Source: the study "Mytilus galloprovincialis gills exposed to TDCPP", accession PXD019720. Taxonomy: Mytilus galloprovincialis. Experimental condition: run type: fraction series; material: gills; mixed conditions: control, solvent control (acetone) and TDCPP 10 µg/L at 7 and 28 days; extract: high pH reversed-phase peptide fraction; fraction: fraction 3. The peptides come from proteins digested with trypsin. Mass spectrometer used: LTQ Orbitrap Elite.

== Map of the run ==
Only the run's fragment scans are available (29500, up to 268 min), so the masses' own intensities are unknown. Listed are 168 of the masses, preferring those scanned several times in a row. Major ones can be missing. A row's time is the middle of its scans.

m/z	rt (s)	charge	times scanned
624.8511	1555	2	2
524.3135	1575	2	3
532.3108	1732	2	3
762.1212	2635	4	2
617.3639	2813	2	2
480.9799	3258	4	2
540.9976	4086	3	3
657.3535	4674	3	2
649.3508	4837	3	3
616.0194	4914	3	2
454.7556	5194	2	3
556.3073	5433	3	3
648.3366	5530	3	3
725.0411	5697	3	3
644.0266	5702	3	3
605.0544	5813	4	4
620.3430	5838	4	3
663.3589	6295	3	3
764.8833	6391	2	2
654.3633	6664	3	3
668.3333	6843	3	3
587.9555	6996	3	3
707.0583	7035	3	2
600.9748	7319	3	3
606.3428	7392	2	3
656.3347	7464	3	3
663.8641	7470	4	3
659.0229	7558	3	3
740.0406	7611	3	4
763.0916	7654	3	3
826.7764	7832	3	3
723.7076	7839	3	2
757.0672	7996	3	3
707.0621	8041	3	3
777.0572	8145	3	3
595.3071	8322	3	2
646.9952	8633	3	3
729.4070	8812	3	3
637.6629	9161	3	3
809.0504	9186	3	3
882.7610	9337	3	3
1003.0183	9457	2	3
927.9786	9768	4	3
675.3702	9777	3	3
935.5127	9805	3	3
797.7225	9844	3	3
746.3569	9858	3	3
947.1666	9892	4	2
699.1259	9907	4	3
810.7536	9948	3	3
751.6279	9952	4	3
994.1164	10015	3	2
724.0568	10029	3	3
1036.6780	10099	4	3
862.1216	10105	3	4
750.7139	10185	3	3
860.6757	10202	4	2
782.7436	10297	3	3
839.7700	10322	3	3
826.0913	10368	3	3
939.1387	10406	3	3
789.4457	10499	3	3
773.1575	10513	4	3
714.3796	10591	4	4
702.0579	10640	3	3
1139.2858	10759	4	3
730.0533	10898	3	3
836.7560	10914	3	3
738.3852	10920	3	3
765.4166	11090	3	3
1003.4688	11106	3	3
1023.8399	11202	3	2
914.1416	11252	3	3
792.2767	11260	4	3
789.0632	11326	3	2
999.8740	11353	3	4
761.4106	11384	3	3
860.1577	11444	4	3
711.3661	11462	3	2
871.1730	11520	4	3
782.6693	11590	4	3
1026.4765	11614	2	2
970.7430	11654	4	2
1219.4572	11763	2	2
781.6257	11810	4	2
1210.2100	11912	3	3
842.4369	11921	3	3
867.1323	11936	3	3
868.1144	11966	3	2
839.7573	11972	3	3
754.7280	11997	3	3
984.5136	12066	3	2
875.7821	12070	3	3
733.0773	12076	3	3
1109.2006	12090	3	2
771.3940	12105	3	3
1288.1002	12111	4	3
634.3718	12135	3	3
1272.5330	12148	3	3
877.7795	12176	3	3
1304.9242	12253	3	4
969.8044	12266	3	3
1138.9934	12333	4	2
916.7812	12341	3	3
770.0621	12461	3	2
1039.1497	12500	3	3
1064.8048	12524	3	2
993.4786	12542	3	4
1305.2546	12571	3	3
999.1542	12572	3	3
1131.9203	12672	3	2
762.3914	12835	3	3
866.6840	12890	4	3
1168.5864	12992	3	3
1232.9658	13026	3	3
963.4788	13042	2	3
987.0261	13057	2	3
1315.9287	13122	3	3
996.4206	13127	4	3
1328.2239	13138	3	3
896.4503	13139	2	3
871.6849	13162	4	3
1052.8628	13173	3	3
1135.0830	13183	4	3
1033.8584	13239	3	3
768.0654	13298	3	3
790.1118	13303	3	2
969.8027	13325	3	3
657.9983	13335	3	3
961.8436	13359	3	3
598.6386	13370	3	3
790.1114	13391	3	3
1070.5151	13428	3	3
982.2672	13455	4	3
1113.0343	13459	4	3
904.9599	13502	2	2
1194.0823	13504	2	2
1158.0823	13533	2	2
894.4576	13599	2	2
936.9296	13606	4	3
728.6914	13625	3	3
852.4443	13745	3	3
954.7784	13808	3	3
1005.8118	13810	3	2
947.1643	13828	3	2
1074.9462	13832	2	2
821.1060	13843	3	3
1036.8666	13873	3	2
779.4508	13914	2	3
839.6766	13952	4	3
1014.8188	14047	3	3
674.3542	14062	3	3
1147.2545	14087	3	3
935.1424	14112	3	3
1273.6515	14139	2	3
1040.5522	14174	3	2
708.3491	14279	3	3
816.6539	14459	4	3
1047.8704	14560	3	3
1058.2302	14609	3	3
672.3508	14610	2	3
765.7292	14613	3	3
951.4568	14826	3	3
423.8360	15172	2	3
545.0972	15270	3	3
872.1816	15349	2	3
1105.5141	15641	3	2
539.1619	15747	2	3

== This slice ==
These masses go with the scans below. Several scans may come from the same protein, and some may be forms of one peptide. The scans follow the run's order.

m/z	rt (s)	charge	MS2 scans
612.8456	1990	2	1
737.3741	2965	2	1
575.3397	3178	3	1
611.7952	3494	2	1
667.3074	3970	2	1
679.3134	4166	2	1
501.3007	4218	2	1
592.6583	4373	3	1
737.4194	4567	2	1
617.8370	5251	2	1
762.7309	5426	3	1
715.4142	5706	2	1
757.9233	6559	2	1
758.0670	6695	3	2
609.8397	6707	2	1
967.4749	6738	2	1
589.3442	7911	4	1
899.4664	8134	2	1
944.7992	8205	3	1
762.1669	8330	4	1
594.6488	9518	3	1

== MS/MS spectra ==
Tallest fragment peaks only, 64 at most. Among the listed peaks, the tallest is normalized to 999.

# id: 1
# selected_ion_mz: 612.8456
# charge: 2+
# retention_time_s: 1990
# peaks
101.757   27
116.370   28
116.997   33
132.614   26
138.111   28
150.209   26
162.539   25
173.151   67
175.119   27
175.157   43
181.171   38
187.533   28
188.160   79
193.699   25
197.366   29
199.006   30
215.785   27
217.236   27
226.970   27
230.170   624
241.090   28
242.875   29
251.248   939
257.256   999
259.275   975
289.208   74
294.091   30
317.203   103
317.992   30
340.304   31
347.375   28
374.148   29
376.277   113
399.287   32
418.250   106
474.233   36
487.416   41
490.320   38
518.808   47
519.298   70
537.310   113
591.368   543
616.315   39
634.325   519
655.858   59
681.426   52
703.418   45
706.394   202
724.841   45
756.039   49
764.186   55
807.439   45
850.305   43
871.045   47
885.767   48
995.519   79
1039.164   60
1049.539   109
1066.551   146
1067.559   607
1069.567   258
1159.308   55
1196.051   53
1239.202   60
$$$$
Marked peaks: y1 376.28; y2 490.32; y3 591.37; y4 706.39; y5 807.44; b1 317.20; b2 418.25; b3 519.30; b4 634.33; b4-H2O 616.32; a1 289.21; whole tag 230.17
Proposed peptide: (tmt)-STTN(deam)TNK(tmt) (confidence 99%)
From: Hemicentin (MGAL_10B039176, A0A8B6HCL2)

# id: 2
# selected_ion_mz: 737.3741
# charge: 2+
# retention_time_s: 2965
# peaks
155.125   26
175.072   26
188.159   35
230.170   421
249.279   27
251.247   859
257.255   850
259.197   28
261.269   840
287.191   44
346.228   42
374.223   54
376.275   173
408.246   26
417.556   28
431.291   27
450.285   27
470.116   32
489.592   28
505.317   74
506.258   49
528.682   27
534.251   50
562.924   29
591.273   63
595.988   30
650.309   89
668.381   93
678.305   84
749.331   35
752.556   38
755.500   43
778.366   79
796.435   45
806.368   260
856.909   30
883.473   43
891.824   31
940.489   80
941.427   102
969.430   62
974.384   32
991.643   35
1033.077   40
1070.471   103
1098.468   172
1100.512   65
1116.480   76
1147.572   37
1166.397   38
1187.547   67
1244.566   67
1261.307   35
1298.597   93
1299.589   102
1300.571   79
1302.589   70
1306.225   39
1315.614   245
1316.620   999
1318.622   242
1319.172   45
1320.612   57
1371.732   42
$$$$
Marked peaks: y1 376.28; y2 505.32; y3 668.38; y4 796.44; y5 883.47; y6 940.49; y7 1100.51; y8 1187.55; b1 287.19; b2 374.22; b3 534.25; b4 591.27; b5 678.31; b6 806.37; b7 969.43; b8 1098.47; a1 259.20; a2 346.23; a3 506.26; a5 650.31; a6 778.37; a7 941.43; a8 1070.47; whole tag 230.17
Proposed peptide: (tmt)-GSC(cam)GSQYEK(tmt) (confidence 99%)
From: DUF1330 domain-containing protein (MGAL_10B028716, A0A8B6EC95)

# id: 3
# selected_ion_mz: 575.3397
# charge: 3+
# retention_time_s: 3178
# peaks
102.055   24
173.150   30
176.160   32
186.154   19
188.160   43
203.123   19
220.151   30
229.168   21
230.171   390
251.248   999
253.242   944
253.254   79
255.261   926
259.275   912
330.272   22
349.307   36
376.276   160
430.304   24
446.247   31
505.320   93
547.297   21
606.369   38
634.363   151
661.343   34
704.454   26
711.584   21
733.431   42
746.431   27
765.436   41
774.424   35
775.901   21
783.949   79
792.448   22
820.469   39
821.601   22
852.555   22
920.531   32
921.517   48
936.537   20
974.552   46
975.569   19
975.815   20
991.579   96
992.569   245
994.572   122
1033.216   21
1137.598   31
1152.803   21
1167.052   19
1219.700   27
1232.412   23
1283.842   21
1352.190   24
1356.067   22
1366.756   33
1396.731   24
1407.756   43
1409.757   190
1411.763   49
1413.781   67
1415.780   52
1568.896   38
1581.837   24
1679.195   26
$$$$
Marked peaks: y1 376.28; y2 505.32; y3 634.36; y4 733.43; y5 820.47; y6 921.52; y8 1137.60; b5 991.58; b7 1219.70; b5-NH3 974.55; E immonium 102.06; whole tag 230.17
Proposed peptide: (tmt)-K(tmt)SETSVEEK(tmt) (confidence 90%)
From: Peroxin-19 (MGAL_10B046529, A0A8B6H8H9)

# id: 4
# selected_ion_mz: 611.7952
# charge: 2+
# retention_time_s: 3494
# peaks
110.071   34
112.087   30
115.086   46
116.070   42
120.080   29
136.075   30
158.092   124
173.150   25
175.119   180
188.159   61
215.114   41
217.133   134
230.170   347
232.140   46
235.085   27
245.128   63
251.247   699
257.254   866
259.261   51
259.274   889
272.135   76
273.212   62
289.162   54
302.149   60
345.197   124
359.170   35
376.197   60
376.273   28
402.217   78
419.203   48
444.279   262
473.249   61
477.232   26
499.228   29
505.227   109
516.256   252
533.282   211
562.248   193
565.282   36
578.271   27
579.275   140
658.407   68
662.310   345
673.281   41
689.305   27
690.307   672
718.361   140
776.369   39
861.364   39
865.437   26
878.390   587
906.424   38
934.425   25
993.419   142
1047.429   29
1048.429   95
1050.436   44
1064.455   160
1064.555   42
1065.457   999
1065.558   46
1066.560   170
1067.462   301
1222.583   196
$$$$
Marked peaks: y1 175.12; y2 232.14; y3 289.16; y5 533.28; y7 718.36; y8 878.39; b1 345.20; b2 505.23; b3 562.25; b4 690.31; b6 934.43; y1-NH3 158.09; y2-NH3 215.11; y3-NH3 272.14; y4-NH3 419.20; y5-NH3 516.26; y8-NH3 861.36; b4-NH3 673.28; a2 477.23; a4 662.31; precursor 1222.58; PFG internal 302.15; PFGG internal 359.17; R-NH3 immonium 112.09; F immonium 120.08; whole tag 230.17
Proposed peptide: (tmt)-DC(cam)GQPFGGR (confidence 99%)
From: LIM zinc-binding domain-containing protein (MGAL_10B092248A, A0A8B6FBW2)

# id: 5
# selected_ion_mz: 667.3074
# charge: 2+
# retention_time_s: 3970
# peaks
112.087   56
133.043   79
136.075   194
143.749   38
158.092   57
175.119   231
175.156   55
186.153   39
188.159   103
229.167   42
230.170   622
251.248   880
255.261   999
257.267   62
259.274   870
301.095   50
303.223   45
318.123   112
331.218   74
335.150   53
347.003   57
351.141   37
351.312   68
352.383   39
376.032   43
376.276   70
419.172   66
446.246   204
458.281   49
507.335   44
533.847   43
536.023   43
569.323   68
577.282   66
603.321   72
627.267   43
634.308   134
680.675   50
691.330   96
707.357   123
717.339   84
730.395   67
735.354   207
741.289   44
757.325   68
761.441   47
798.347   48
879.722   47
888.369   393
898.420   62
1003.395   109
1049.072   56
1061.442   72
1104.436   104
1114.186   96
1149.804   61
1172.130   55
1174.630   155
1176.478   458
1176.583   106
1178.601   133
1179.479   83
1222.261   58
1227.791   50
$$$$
Marked peaks: y1 175.12; y2 335.15; y6 757.33; y7 888.37; y8 1003.40; b1 331.22; b2 446.25; b3 577.28; b4 634.31; b5 735.35; b6 898.42; y1-NH3 158.09; y2-NH3 318.12; y3-NH3 419.17; b5-H2O 717.34; a1 303.22; a5 707.36; R-NH3 immonium 112.09; C(cam) immonium 133.04; Y immonium 136.08; whole tag 230.17
Proposed peptide: (tmt)-TDMGTYTC(cam)R (confidence 99%)
From: Hemicentin (MGAL_10B039176, A0A8B6HCL2)

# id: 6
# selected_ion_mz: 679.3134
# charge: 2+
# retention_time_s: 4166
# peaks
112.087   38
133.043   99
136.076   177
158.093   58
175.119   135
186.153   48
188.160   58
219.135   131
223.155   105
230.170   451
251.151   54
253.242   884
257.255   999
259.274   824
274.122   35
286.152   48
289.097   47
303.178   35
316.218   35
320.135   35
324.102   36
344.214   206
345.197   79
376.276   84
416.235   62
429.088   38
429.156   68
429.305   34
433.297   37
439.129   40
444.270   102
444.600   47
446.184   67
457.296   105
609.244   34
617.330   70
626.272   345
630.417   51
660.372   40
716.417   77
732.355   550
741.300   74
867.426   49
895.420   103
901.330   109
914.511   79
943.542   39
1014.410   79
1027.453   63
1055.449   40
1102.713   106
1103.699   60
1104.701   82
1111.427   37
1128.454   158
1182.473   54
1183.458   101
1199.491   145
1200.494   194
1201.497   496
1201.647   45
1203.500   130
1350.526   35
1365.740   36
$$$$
Marked peaks: y1 175.12; y2 303.18; y4 626.27; y5 741.30; y6 901.33; y7 1014.41; b1 344.21; b2 457.30; b3 617.33; b4 732.36; b5 895.42; b6 1055.45; y1-NH3 158.09; y2-NH3 286.15; y3-NH3 446.18; y4-NH3 609.24; a1 316.22; a2 429.31; a5 867.43; a6 1027.45; C(cam)DY internal 439.13; R-NH3 immonium 112.09; C(cam) immonium 133.04; Y immonium 136.08; whole tag 230.17
Proposed peptide: (tmt)-NLC(cam)DYC(cam)QR (confidence 99%)
From: Uncharacterized protein (MGAL_10B077281, A0A8B6ER28)

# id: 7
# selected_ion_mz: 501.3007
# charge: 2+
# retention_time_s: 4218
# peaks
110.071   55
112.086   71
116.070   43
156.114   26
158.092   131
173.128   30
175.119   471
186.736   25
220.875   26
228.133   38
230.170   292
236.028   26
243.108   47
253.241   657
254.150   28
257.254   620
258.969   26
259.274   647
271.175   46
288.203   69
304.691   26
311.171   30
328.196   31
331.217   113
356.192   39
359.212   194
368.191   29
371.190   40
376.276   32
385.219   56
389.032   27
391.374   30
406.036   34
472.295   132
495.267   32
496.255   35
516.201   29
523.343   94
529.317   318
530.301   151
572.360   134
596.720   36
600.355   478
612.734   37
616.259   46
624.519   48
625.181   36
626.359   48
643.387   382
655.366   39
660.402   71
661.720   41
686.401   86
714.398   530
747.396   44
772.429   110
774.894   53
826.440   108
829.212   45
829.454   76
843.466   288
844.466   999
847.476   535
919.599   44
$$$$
Marked peaks: y1 175.12; y2 288.20; y5 530.30; y6 643.39; b1 359.21; b2 472.30; b3 529.32; b4 600.36; b5 714.40; y1-NH3 158.09; y2-NH3 271.18; y3-NH3 385.22; y6-NH3 626.36; a1 331.22; a4 572.36; a5 686.40; GAN internal 243.11; LGAN internal 356.19; R-NH3 immonium 112.09; whole tag 230.17
Proposed peptide: (tmt)-ELGANLR (confidence 90%)
From: Cilia- and flagella-associated protein 161 (MGAL_10B009340, A0A8B6F3H7)

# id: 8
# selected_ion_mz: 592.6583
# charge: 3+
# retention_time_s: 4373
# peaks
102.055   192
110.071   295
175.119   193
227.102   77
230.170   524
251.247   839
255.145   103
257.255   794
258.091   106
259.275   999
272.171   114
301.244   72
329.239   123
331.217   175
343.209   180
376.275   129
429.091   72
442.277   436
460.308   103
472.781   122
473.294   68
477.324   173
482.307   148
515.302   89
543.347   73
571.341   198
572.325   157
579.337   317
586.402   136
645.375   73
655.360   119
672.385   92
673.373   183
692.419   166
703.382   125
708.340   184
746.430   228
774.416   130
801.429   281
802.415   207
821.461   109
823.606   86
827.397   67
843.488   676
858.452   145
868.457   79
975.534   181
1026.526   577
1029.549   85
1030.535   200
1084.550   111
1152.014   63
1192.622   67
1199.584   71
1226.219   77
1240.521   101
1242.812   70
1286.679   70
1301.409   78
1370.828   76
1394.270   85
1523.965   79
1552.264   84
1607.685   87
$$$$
Marked peaks: y1 175.12; y2 272.17; y3 343.21; y4 442.28; y5 579.34; y6 692.42; y7 821.46; y9 975.53; b1 329.24; b3 571.34; b4 672.39; b5 801.43; b6 858.45; b8 1084.55; y2-NH3 255.15; b4-NH3 655.36; a1 301.24; a3 543.35; E immonium 102.06; H immonium 110.07; whole tag 230.17
Proposed peptide: (tmt)-VNQTEGPELHVAPR (confidence 99%)
From: Gamma-secretase subunit APH-1A (MGAL_10B043314, A0A8B6HTR3)

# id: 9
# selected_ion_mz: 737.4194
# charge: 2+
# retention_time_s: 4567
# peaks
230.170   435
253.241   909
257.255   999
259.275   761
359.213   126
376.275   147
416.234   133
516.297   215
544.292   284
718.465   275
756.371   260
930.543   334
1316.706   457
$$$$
Marked peaks: y1 376.28; y5 718.47; y7 930.54; b1 359.21; b2 416.23; b3 544.29; b5 756.37; a3 516.30; whole tag 230.17
Proposed peptide: (tmt)-EGQPDAGLTK(tmt) (confidence 99%)
From: Polypyrimidine tract-binding protein 1 (MGAL_10B090586, A0A8B6BKT4)

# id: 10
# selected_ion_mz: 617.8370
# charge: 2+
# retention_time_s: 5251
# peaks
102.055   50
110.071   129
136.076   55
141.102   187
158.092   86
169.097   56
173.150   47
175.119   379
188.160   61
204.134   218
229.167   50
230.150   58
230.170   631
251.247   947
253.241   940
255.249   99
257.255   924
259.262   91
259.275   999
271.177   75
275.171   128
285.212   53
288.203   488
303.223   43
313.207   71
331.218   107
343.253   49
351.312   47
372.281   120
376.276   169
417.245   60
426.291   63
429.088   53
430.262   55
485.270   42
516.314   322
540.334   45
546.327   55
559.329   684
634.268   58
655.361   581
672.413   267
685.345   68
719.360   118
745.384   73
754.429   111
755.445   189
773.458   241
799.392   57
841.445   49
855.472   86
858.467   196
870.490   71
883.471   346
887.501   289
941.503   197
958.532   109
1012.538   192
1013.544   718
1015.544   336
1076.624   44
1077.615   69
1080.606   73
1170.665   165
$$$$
Marked peaks: y1 175.12; y2 288.20; y3 417.25; y4 516.31; y6 745.38; y7 858.47; b4 719.36; y1-NH3 158.09; y2-NH3 271.18; y7-NH3 841.45; b2-CH4SO 426.29; b3-CH4SO 540.33; b4-CH4SO 655.36; b5-CH4SO 754.43; b6-CH4SO 883.47; E immonium 102.06; whole tag 230.17
Proposed peptide: (tmt)-M(ox)LNDVEIR (confidence 90%)
From: Mitochondria-eating protein (MGAL_10B062351, A0A8B6E895)

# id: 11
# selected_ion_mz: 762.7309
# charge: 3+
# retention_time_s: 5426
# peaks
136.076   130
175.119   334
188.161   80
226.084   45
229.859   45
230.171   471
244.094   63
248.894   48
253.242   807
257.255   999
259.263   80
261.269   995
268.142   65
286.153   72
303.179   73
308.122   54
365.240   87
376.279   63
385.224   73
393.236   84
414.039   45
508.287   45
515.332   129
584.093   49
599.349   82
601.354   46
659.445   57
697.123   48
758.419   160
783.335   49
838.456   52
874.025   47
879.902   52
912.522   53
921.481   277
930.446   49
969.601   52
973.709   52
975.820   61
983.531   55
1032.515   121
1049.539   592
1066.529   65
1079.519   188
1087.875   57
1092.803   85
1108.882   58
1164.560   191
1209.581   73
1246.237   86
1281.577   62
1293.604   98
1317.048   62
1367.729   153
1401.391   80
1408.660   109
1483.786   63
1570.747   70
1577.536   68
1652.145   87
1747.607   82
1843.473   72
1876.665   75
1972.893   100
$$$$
Marked peaks: y1 175.12; y2 303.18; y4 515.33; y6 758.42; y7 921.48; y8 1049.54; y9 1164.56; y10 1293.60; b1 393.24; y2-NH3 286.15; y3-NH3 385.22; y8-NH3 1032.52; a1 365.24; K(tmt)EN internal 601.35; Y immonium 136.08; whole tag 230.17
Proposed peptide: (tmt)-YK(tmt)ENEDQYNEIVQR (confidence 99%)
From: Shootin-1 (MGAL_10B072167, A0A8B6HQX5)

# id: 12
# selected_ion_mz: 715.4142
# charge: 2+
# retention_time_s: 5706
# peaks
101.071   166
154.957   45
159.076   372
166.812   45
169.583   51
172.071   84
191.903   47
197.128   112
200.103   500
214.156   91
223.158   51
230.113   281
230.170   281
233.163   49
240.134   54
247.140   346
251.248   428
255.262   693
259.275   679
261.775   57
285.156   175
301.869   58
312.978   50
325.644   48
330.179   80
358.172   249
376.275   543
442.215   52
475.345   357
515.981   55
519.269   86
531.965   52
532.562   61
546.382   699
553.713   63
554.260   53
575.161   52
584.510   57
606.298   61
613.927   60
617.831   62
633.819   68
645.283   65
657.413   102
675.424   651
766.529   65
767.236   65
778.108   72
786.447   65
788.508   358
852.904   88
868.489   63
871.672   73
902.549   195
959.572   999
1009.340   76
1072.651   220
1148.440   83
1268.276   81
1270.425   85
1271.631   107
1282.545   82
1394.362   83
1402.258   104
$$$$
Marked peaks: y1 376.28; y2 475.35; y3 546.38; y4 675.42; y5 788.51; y6 902.55; y7 959.57; y8 1072.65; b2 159.08; b3 230.11; b4 358.17; y4-H2O 657.41; a4 330.18; GN internal 172.07; AQ internal 200.10; IGN internal 285.16; Q immonium 101.07; whole tag 230.17
Proposed peptide: SAAQIGNIEAVK(tmt) (confidence 99%)
From: phenylalanine 4-monooxygenase (MGAL_10B034355, A0A8B6G0G5)

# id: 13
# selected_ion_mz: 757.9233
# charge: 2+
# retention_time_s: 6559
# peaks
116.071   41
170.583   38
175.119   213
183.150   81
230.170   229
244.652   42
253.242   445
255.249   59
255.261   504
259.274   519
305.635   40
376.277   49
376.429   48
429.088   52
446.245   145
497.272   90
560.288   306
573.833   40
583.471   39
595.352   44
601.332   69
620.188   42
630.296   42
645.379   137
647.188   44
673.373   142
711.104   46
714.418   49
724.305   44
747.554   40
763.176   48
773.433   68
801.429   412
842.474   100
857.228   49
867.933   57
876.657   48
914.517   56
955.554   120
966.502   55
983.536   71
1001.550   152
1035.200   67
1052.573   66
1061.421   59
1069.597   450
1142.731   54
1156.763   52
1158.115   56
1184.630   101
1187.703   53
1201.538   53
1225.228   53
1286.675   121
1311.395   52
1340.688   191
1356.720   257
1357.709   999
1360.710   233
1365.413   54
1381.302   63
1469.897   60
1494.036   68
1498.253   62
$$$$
Marked peaks: y1 175.12; y5 601.33; y6 714.42; y7 842.47; y8 955.55; y9 1069.60; y10 1184.63; b2 446.25; b3 560.29; b4 673.37; b5 801.43; b6 914.52; b7 1001.55; y4-NH3 497.27; y9-NH3 1052.57; b7-H2O 983.54; a4 645.38; a5 773.43; whole tag 230.17
Proposed peptide: (tmt)-TN(deam)NIQLSPIER (confidence 99%)
From: Ig-like domain-containing protein (MGAL_10B077175, A0A8B6EIJ7)

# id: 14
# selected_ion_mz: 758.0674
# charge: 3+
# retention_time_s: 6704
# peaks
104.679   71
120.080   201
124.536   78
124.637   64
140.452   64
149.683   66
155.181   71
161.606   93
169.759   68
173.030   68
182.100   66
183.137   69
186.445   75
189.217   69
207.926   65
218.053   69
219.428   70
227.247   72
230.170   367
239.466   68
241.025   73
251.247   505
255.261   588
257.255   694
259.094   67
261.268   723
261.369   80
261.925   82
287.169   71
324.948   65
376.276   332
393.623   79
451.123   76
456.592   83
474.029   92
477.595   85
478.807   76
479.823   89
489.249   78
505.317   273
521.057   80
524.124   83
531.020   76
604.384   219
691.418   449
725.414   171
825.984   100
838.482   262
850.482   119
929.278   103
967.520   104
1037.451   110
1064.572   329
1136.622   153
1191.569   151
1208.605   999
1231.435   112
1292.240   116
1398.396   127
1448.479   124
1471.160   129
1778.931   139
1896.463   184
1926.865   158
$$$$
Marked peaks: y1 376.28; y2 505.32; y3 604.38; y4 691.42; y5 838.48; y6 967.52; y7 1064.57; b8 1208.61; b4-NH3 725.41; b8-NH3 1191.57; F immonium 120.08; whole tag 230.17
Proposed peptide: (tmt)-IRNEYTSDPEFSVEK(tmt) (confidence 99%)
From: Dynein heavy chain coiled coil stalk domain-containing protein (MGAL_10B032587, A0A8B6CI07)

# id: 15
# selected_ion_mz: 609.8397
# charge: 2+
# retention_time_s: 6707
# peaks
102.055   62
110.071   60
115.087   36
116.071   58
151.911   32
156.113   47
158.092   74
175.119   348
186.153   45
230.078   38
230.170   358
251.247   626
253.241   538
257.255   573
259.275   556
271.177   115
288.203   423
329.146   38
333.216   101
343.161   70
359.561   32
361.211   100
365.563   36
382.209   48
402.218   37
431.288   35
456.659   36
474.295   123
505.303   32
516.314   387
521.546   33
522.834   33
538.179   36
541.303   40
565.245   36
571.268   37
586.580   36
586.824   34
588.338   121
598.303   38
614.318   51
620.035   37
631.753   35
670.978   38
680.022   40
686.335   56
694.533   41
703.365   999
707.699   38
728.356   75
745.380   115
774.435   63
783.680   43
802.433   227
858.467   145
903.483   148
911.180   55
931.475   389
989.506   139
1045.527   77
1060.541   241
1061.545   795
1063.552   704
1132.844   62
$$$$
Against scan 10, this peptide measures about 15.99 Da lighter. Shared peaks include that scan's y1, y2, y4, y6 and y7. Moved by the same mass: scan 10's b4 to 703.37.
Marked peaks: y1 175.12; y2 288.20; y4 516.31; y6 745.38; y7 858.47; b1 361.21; b2 474.30; b3 588.34; b4 703.37; b5 802.43; b6 931.48; y1-NH3 158.09; y2-NH3 271.18; y5-NH3 614.32; y6-NH3 728.36; b4-NH3 686.34; a1 333.22; a5 774.44; a6 903.48; NDV internal 329.15; LND internal 343.16; E immonium 102.06; whole tag 230.17
Proposed peptide: (tmt)-MLNDVEIR (confidence 99%)
From: Mitochondria-eating protein (MGAL_10B062351, A0A8B6E895)

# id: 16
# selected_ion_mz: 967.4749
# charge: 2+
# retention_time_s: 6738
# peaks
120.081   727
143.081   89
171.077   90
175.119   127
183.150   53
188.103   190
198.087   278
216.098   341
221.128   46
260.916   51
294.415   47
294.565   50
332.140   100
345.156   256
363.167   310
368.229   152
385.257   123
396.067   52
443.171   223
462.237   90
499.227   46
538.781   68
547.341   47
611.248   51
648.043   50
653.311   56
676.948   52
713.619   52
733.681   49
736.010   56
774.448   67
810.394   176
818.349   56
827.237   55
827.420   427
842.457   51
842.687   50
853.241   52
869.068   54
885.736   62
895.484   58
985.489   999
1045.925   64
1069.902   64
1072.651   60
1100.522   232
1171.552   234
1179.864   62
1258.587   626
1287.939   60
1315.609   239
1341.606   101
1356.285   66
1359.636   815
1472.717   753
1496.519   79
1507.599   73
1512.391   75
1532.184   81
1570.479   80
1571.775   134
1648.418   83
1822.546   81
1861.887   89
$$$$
Marked peaks: y1 175.12; y3 385.26; y7 827.42; y9 985.49; y10 1100.52; y11 1171.55; y12 1258.59; y13 1359.64; y14 1472.72; y15 1571.78; b2 216.10; b3 363.17; b4 462.24; y3-NH3 368.23; y7-NH3 810.39; b2-H2O 198.09; b3-H2O 345.16; a2 188.10; PC(cam)GQ internal 443.17; PC(cam)GQPL internal 653.31; F immonium 120.08
Proposed peptide: NTFVITSADGTPC(cam)GQPLR (confidence 99%)
From: Cilia- and flagella-associated protein 161 (MGAL_10B009340, A0A8B6F3H7)

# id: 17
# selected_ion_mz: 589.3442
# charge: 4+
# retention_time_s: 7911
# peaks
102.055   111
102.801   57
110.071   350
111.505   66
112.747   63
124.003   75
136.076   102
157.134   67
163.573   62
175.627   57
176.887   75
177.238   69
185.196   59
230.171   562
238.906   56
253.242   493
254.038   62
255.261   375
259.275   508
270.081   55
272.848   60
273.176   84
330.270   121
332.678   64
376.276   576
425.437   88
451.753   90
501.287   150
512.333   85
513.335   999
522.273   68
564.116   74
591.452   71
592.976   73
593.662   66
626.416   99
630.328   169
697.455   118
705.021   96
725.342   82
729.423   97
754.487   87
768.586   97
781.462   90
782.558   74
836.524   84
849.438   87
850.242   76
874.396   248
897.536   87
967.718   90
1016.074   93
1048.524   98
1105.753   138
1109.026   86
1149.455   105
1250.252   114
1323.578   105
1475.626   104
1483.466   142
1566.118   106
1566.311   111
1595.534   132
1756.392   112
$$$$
Marked peaks: y1 376.28; y2 513.34; y3 626.42; y4 697.46; y6 897.54; b3 501.29; b4 630.33; b6 874.40; E immonium 102.06; H immonium 110.07; whole tag 230.17
Proposed peptide: (tmt)-AAEEEDK(tmt)LLAEAIHK(tmt) (confidence 99%)
From: DNA damage-inducible protein 1 (MGAL_10B029924, A0A8B6DRG1)

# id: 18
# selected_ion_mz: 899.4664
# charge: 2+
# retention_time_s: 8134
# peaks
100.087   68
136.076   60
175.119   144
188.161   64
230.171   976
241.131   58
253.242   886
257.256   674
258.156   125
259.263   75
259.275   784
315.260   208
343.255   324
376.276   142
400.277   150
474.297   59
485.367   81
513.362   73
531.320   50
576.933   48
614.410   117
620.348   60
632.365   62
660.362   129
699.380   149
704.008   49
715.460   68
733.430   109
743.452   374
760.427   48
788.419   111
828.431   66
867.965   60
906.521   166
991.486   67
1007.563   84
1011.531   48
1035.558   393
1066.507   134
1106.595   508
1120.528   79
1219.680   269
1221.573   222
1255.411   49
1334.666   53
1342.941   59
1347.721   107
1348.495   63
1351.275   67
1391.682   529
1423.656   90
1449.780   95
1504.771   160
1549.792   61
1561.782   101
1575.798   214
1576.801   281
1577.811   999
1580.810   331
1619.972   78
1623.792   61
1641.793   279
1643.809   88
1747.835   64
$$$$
Marked peaks: y1 175.12; b1 343.26; b2 400.28; b3 513.36; b4 614.41; b5 743.45; b6 906.52; b7 1035.56; b8 1106.60; b9 1219.68; y2-CH4SO 258.16; y6-CH4SO 699.38; y8-CH4SO 991.49; y9-CH4SO 1120.53; y10-CH4SO 1221.57; y11-CH4SO 1334.67; y12-CH4SO 1391.68; a1 315.26; a3 485.37; a5 715.46; a7 1007.56; Y immonium 136.08; whole tag 230.17
Proposed peptide: (tmt)-LGLTEYEAIQEM(ox)R (confidence 99%)
From: Creatine kinase (MGAL_10B039074, A0A8B6G3F1)
Probably mixed in: (tmt)-LMGEQYDLEDK(tmt)/2 at m/z 899.97, with y1 376.28; b2 474.30; b3 531.32; y3 620.35; b4 660.36; y4 733.43; b5 788.42; b7 1066.51; b10 1423.66

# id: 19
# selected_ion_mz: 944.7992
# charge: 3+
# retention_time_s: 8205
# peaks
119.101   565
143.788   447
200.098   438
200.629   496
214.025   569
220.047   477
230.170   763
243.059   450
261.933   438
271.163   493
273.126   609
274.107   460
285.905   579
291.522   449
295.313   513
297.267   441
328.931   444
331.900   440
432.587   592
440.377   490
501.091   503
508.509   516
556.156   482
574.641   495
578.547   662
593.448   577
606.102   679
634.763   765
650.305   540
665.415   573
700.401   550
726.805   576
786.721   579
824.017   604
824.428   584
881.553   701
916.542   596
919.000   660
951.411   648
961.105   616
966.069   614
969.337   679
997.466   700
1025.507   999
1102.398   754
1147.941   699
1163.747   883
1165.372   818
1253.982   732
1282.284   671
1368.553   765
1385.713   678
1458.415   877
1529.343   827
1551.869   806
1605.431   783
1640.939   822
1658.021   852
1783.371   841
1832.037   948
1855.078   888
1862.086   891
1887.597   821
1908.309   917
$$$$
Marked peaks: y9 997.47; b6 824.43; b8 1025.51; whole tag 230.17
Proposed peptide: (tmt)-YSGSTVNSPSLTINNAALSDEGSYR (confidence 60%)
From: Hemicentin (MGAL_10B039176, A0A8B6HCL2), if the peptide is right

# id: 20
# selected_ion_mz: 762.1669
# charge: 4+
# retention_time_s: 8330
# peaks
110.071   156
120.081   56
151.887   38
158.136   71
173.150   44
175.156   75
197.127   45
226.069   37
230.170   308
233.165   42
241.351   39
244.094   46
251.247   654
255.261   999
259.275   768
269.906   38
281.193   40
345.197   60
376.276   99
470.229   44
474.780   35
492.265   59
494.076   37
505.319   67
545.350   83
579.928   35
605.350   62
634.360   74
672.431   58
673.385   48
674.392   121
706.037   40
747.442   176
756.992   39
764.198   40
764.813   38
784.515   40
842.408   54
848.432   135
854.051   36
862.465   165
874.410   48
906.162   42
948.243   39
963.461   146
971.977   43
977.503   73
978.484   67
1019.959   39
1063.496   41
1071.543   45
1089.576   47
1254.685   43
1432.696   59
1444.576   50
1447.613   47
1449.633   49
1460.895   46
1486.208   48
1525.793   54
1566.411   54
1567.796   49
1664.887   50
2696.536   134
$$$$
Marked peaks: y1 376.28; y2 505.32; y3 634.36; y4 747.44; y5 862.47; y6 977.50; b1 345.20; b2 492.27; b3 605.35; b5 848.43; b6 963.46; F immonium 120.08; whole tag 230.17
Proposed peptide: (tmt)-DFLQDDK(tmt)YK(tmt)EVDDIEEK(tmt) (confidence 99%)
From: Allograft inflammatory factor-1 (A0A0C5PIV4)

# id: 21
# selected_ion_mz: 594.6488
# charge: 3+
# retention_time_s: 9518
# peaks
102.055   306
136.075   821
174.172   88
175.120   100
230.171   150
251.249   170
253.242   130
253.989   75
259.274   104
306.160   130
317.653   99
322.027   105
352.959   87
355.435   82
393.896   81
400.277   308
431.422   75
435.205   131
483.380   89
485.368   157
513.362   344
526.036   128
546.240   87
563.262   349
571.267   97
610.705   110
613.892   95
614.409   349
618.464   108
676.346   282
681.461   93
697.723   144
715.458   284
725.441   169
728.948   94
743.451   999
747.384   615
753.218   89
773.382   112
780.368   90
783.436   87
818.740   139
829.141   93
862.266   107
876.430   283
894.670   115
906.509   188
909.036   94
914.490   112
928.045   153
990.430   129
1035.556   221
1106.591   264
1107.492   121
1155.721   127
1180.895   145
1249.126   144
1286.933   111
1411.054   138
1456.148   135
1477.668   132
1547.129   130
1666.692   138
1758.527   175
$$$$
Relative to scan 18, the neutral mass is about 15.99 Da lighter. The peaks in common include that scan's b2, b3, b4, b5, b6, b7, b8 and y1.
Marked peaks: y1 175.12; y2 306.16; y3 435.21; y4 563.26; y5 676.35; y6 747.38; y7 876.43; b2 400.28; b3 513.36; b4 614.41; b5 743.45; b6 906.51; b7 1035.56; b8 1106.59; y4-NH3 546.24; b5-H2O 725.44; a3 485.37; a5 715.46; E immonium 102.06; Y immonium 136.08; whole tag 230.17
Proposed peptide: (tmt)-LGLTEYEAIQEMR (confidence 99%)
From: Creatine kinase (MGAL_10B039074, A0A8B6G3F1)

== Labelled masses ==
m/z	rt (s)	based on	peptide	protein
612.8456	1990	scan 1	(tmt)-STTN(deam)TNK(tmt)	Hemicentin (A0A8B6HCL2)
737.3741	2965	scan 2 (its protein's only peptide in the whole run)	(tmt)-GSC(cam)GSQYEK(tmt)	DUF1330 domain-containing protein (A0A8B6EC95) (rests on one peptide)
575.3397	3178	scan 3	(tmt)-K(tmt)SETSVEEK(tmt)	Peroxin-19 (A0A8B6H8H9)
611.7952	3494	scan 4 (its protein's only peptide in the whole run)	(tmt)-DC(cam)GQPFGGR	LIM zinc-binding domain-containing protein (A0A8B6FBW2) (rests on one peptide)
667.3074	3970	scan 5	(tmt)-TDMGTYTC(cam)R	Hemicentin (A0A8B6HCL2)
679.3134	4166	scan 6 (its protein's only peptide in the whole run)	(tmt)-NLC(cam)DYC(cam)QR	Uncharacterized protein (A0A8B6ER28) (rests on one peptide)
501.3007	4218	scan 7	(tmt)-ELGANLR	Cilia- and flagella-associated protein 161 (A0A8B6F3H7)
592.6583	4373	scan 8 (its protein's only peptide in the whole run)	(tmt)-VNQTEGPELHVAPR	Gamma-secretase subunit APH-1A (A0A8B6HTR3) (rests on one peptide)
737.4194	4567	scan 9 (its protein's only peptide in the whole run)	(tmt)-EGQPDAGLTK(tmt)	Polypyrimidine tract-binding protein 1 (A0A8B6BKT4) (rests on one peptide)
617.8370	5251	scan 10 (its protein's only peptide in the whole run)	(tmt)-M(ox)LNDVEIR	Mitochondria-eating protein (A0A8B6E895) (rests on one peptide)
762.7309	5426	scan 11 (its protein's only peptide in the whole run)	(tmt)-YK(tmt)ENEDQYNEIVQR	Shootin-1 (A0A8B6HQX5) (rests on one peptide)
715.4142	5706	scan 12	SAAQIGNIEAVK(tmt)	phenylalanine 4-monooxygenase (A0A8B6G0G5)
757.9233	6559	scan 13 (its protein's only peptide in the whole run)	(tmt)-TN(deam)NIQLSPIER	Ig-like domain-containing protein (A0A8B6EIJ7) (rests on one peptide)
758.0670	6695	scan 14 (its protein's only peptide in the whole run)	(tmt)-IRNEYTSDPEFSVEK(tmt)	Dynein heavy chain coiled coil stalk domain-containing protein (A0A8B6CI07) (rests on one peptide)
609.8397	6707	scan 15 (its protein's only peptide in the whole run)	(tmt)-MLNDVEIR	Mitochondria-eating protein (A0A8B6E895) (rests on one peptide)
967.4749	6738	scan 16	NTFVITSADGTPC(cam)GQPLR	Cilia- and flagella-associated protein 161 (A0A8B6F3H7)
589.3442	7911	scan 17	(tmt)-AAEEEDK(tmt)LLAEAIHK(tmt)	DNA damage-inducible protein 1 (A0A8B6DRG1)
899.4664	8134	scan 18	(tmt)-LGLTEYEAIQEM(ox)R	Creatine kinase (A0A8B6G3F1)
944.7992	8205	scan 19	(tmt)-YSGSTVNSPSLTINNAALSDEGSYR (uncertain)	Hemicentin (A0A8B6HCL2), if the peptide is right
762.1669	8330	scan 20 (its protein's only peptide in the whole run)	(tmt)-DFLQDDK(tmt)YK(tmt)EVDDIEEK(tmt)	Allograft inflammatory factor-1 (A0A0C5PIV4) (rests on one peptide)
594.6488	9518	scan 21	(tmt)-LGLTEYEAIQEMR	Creatine kinase (A0A8B6G3F1)

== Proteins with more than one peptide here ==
- Scans 1 and 5: 2 peptides of Hemicentin (MGAL_10B039176, A0A8B6HCL2). These scans cover residues 458-464 and 3808-3816 of its 4279 residues. Scan 19 may belong here too.
- Scans 7 and 16: 2 peptides of Cilia- and flagella-associated protein 161 (MGAL_10B009340, A0A8B6F3H7). These scans cover residues 121-145 of its 293 residues.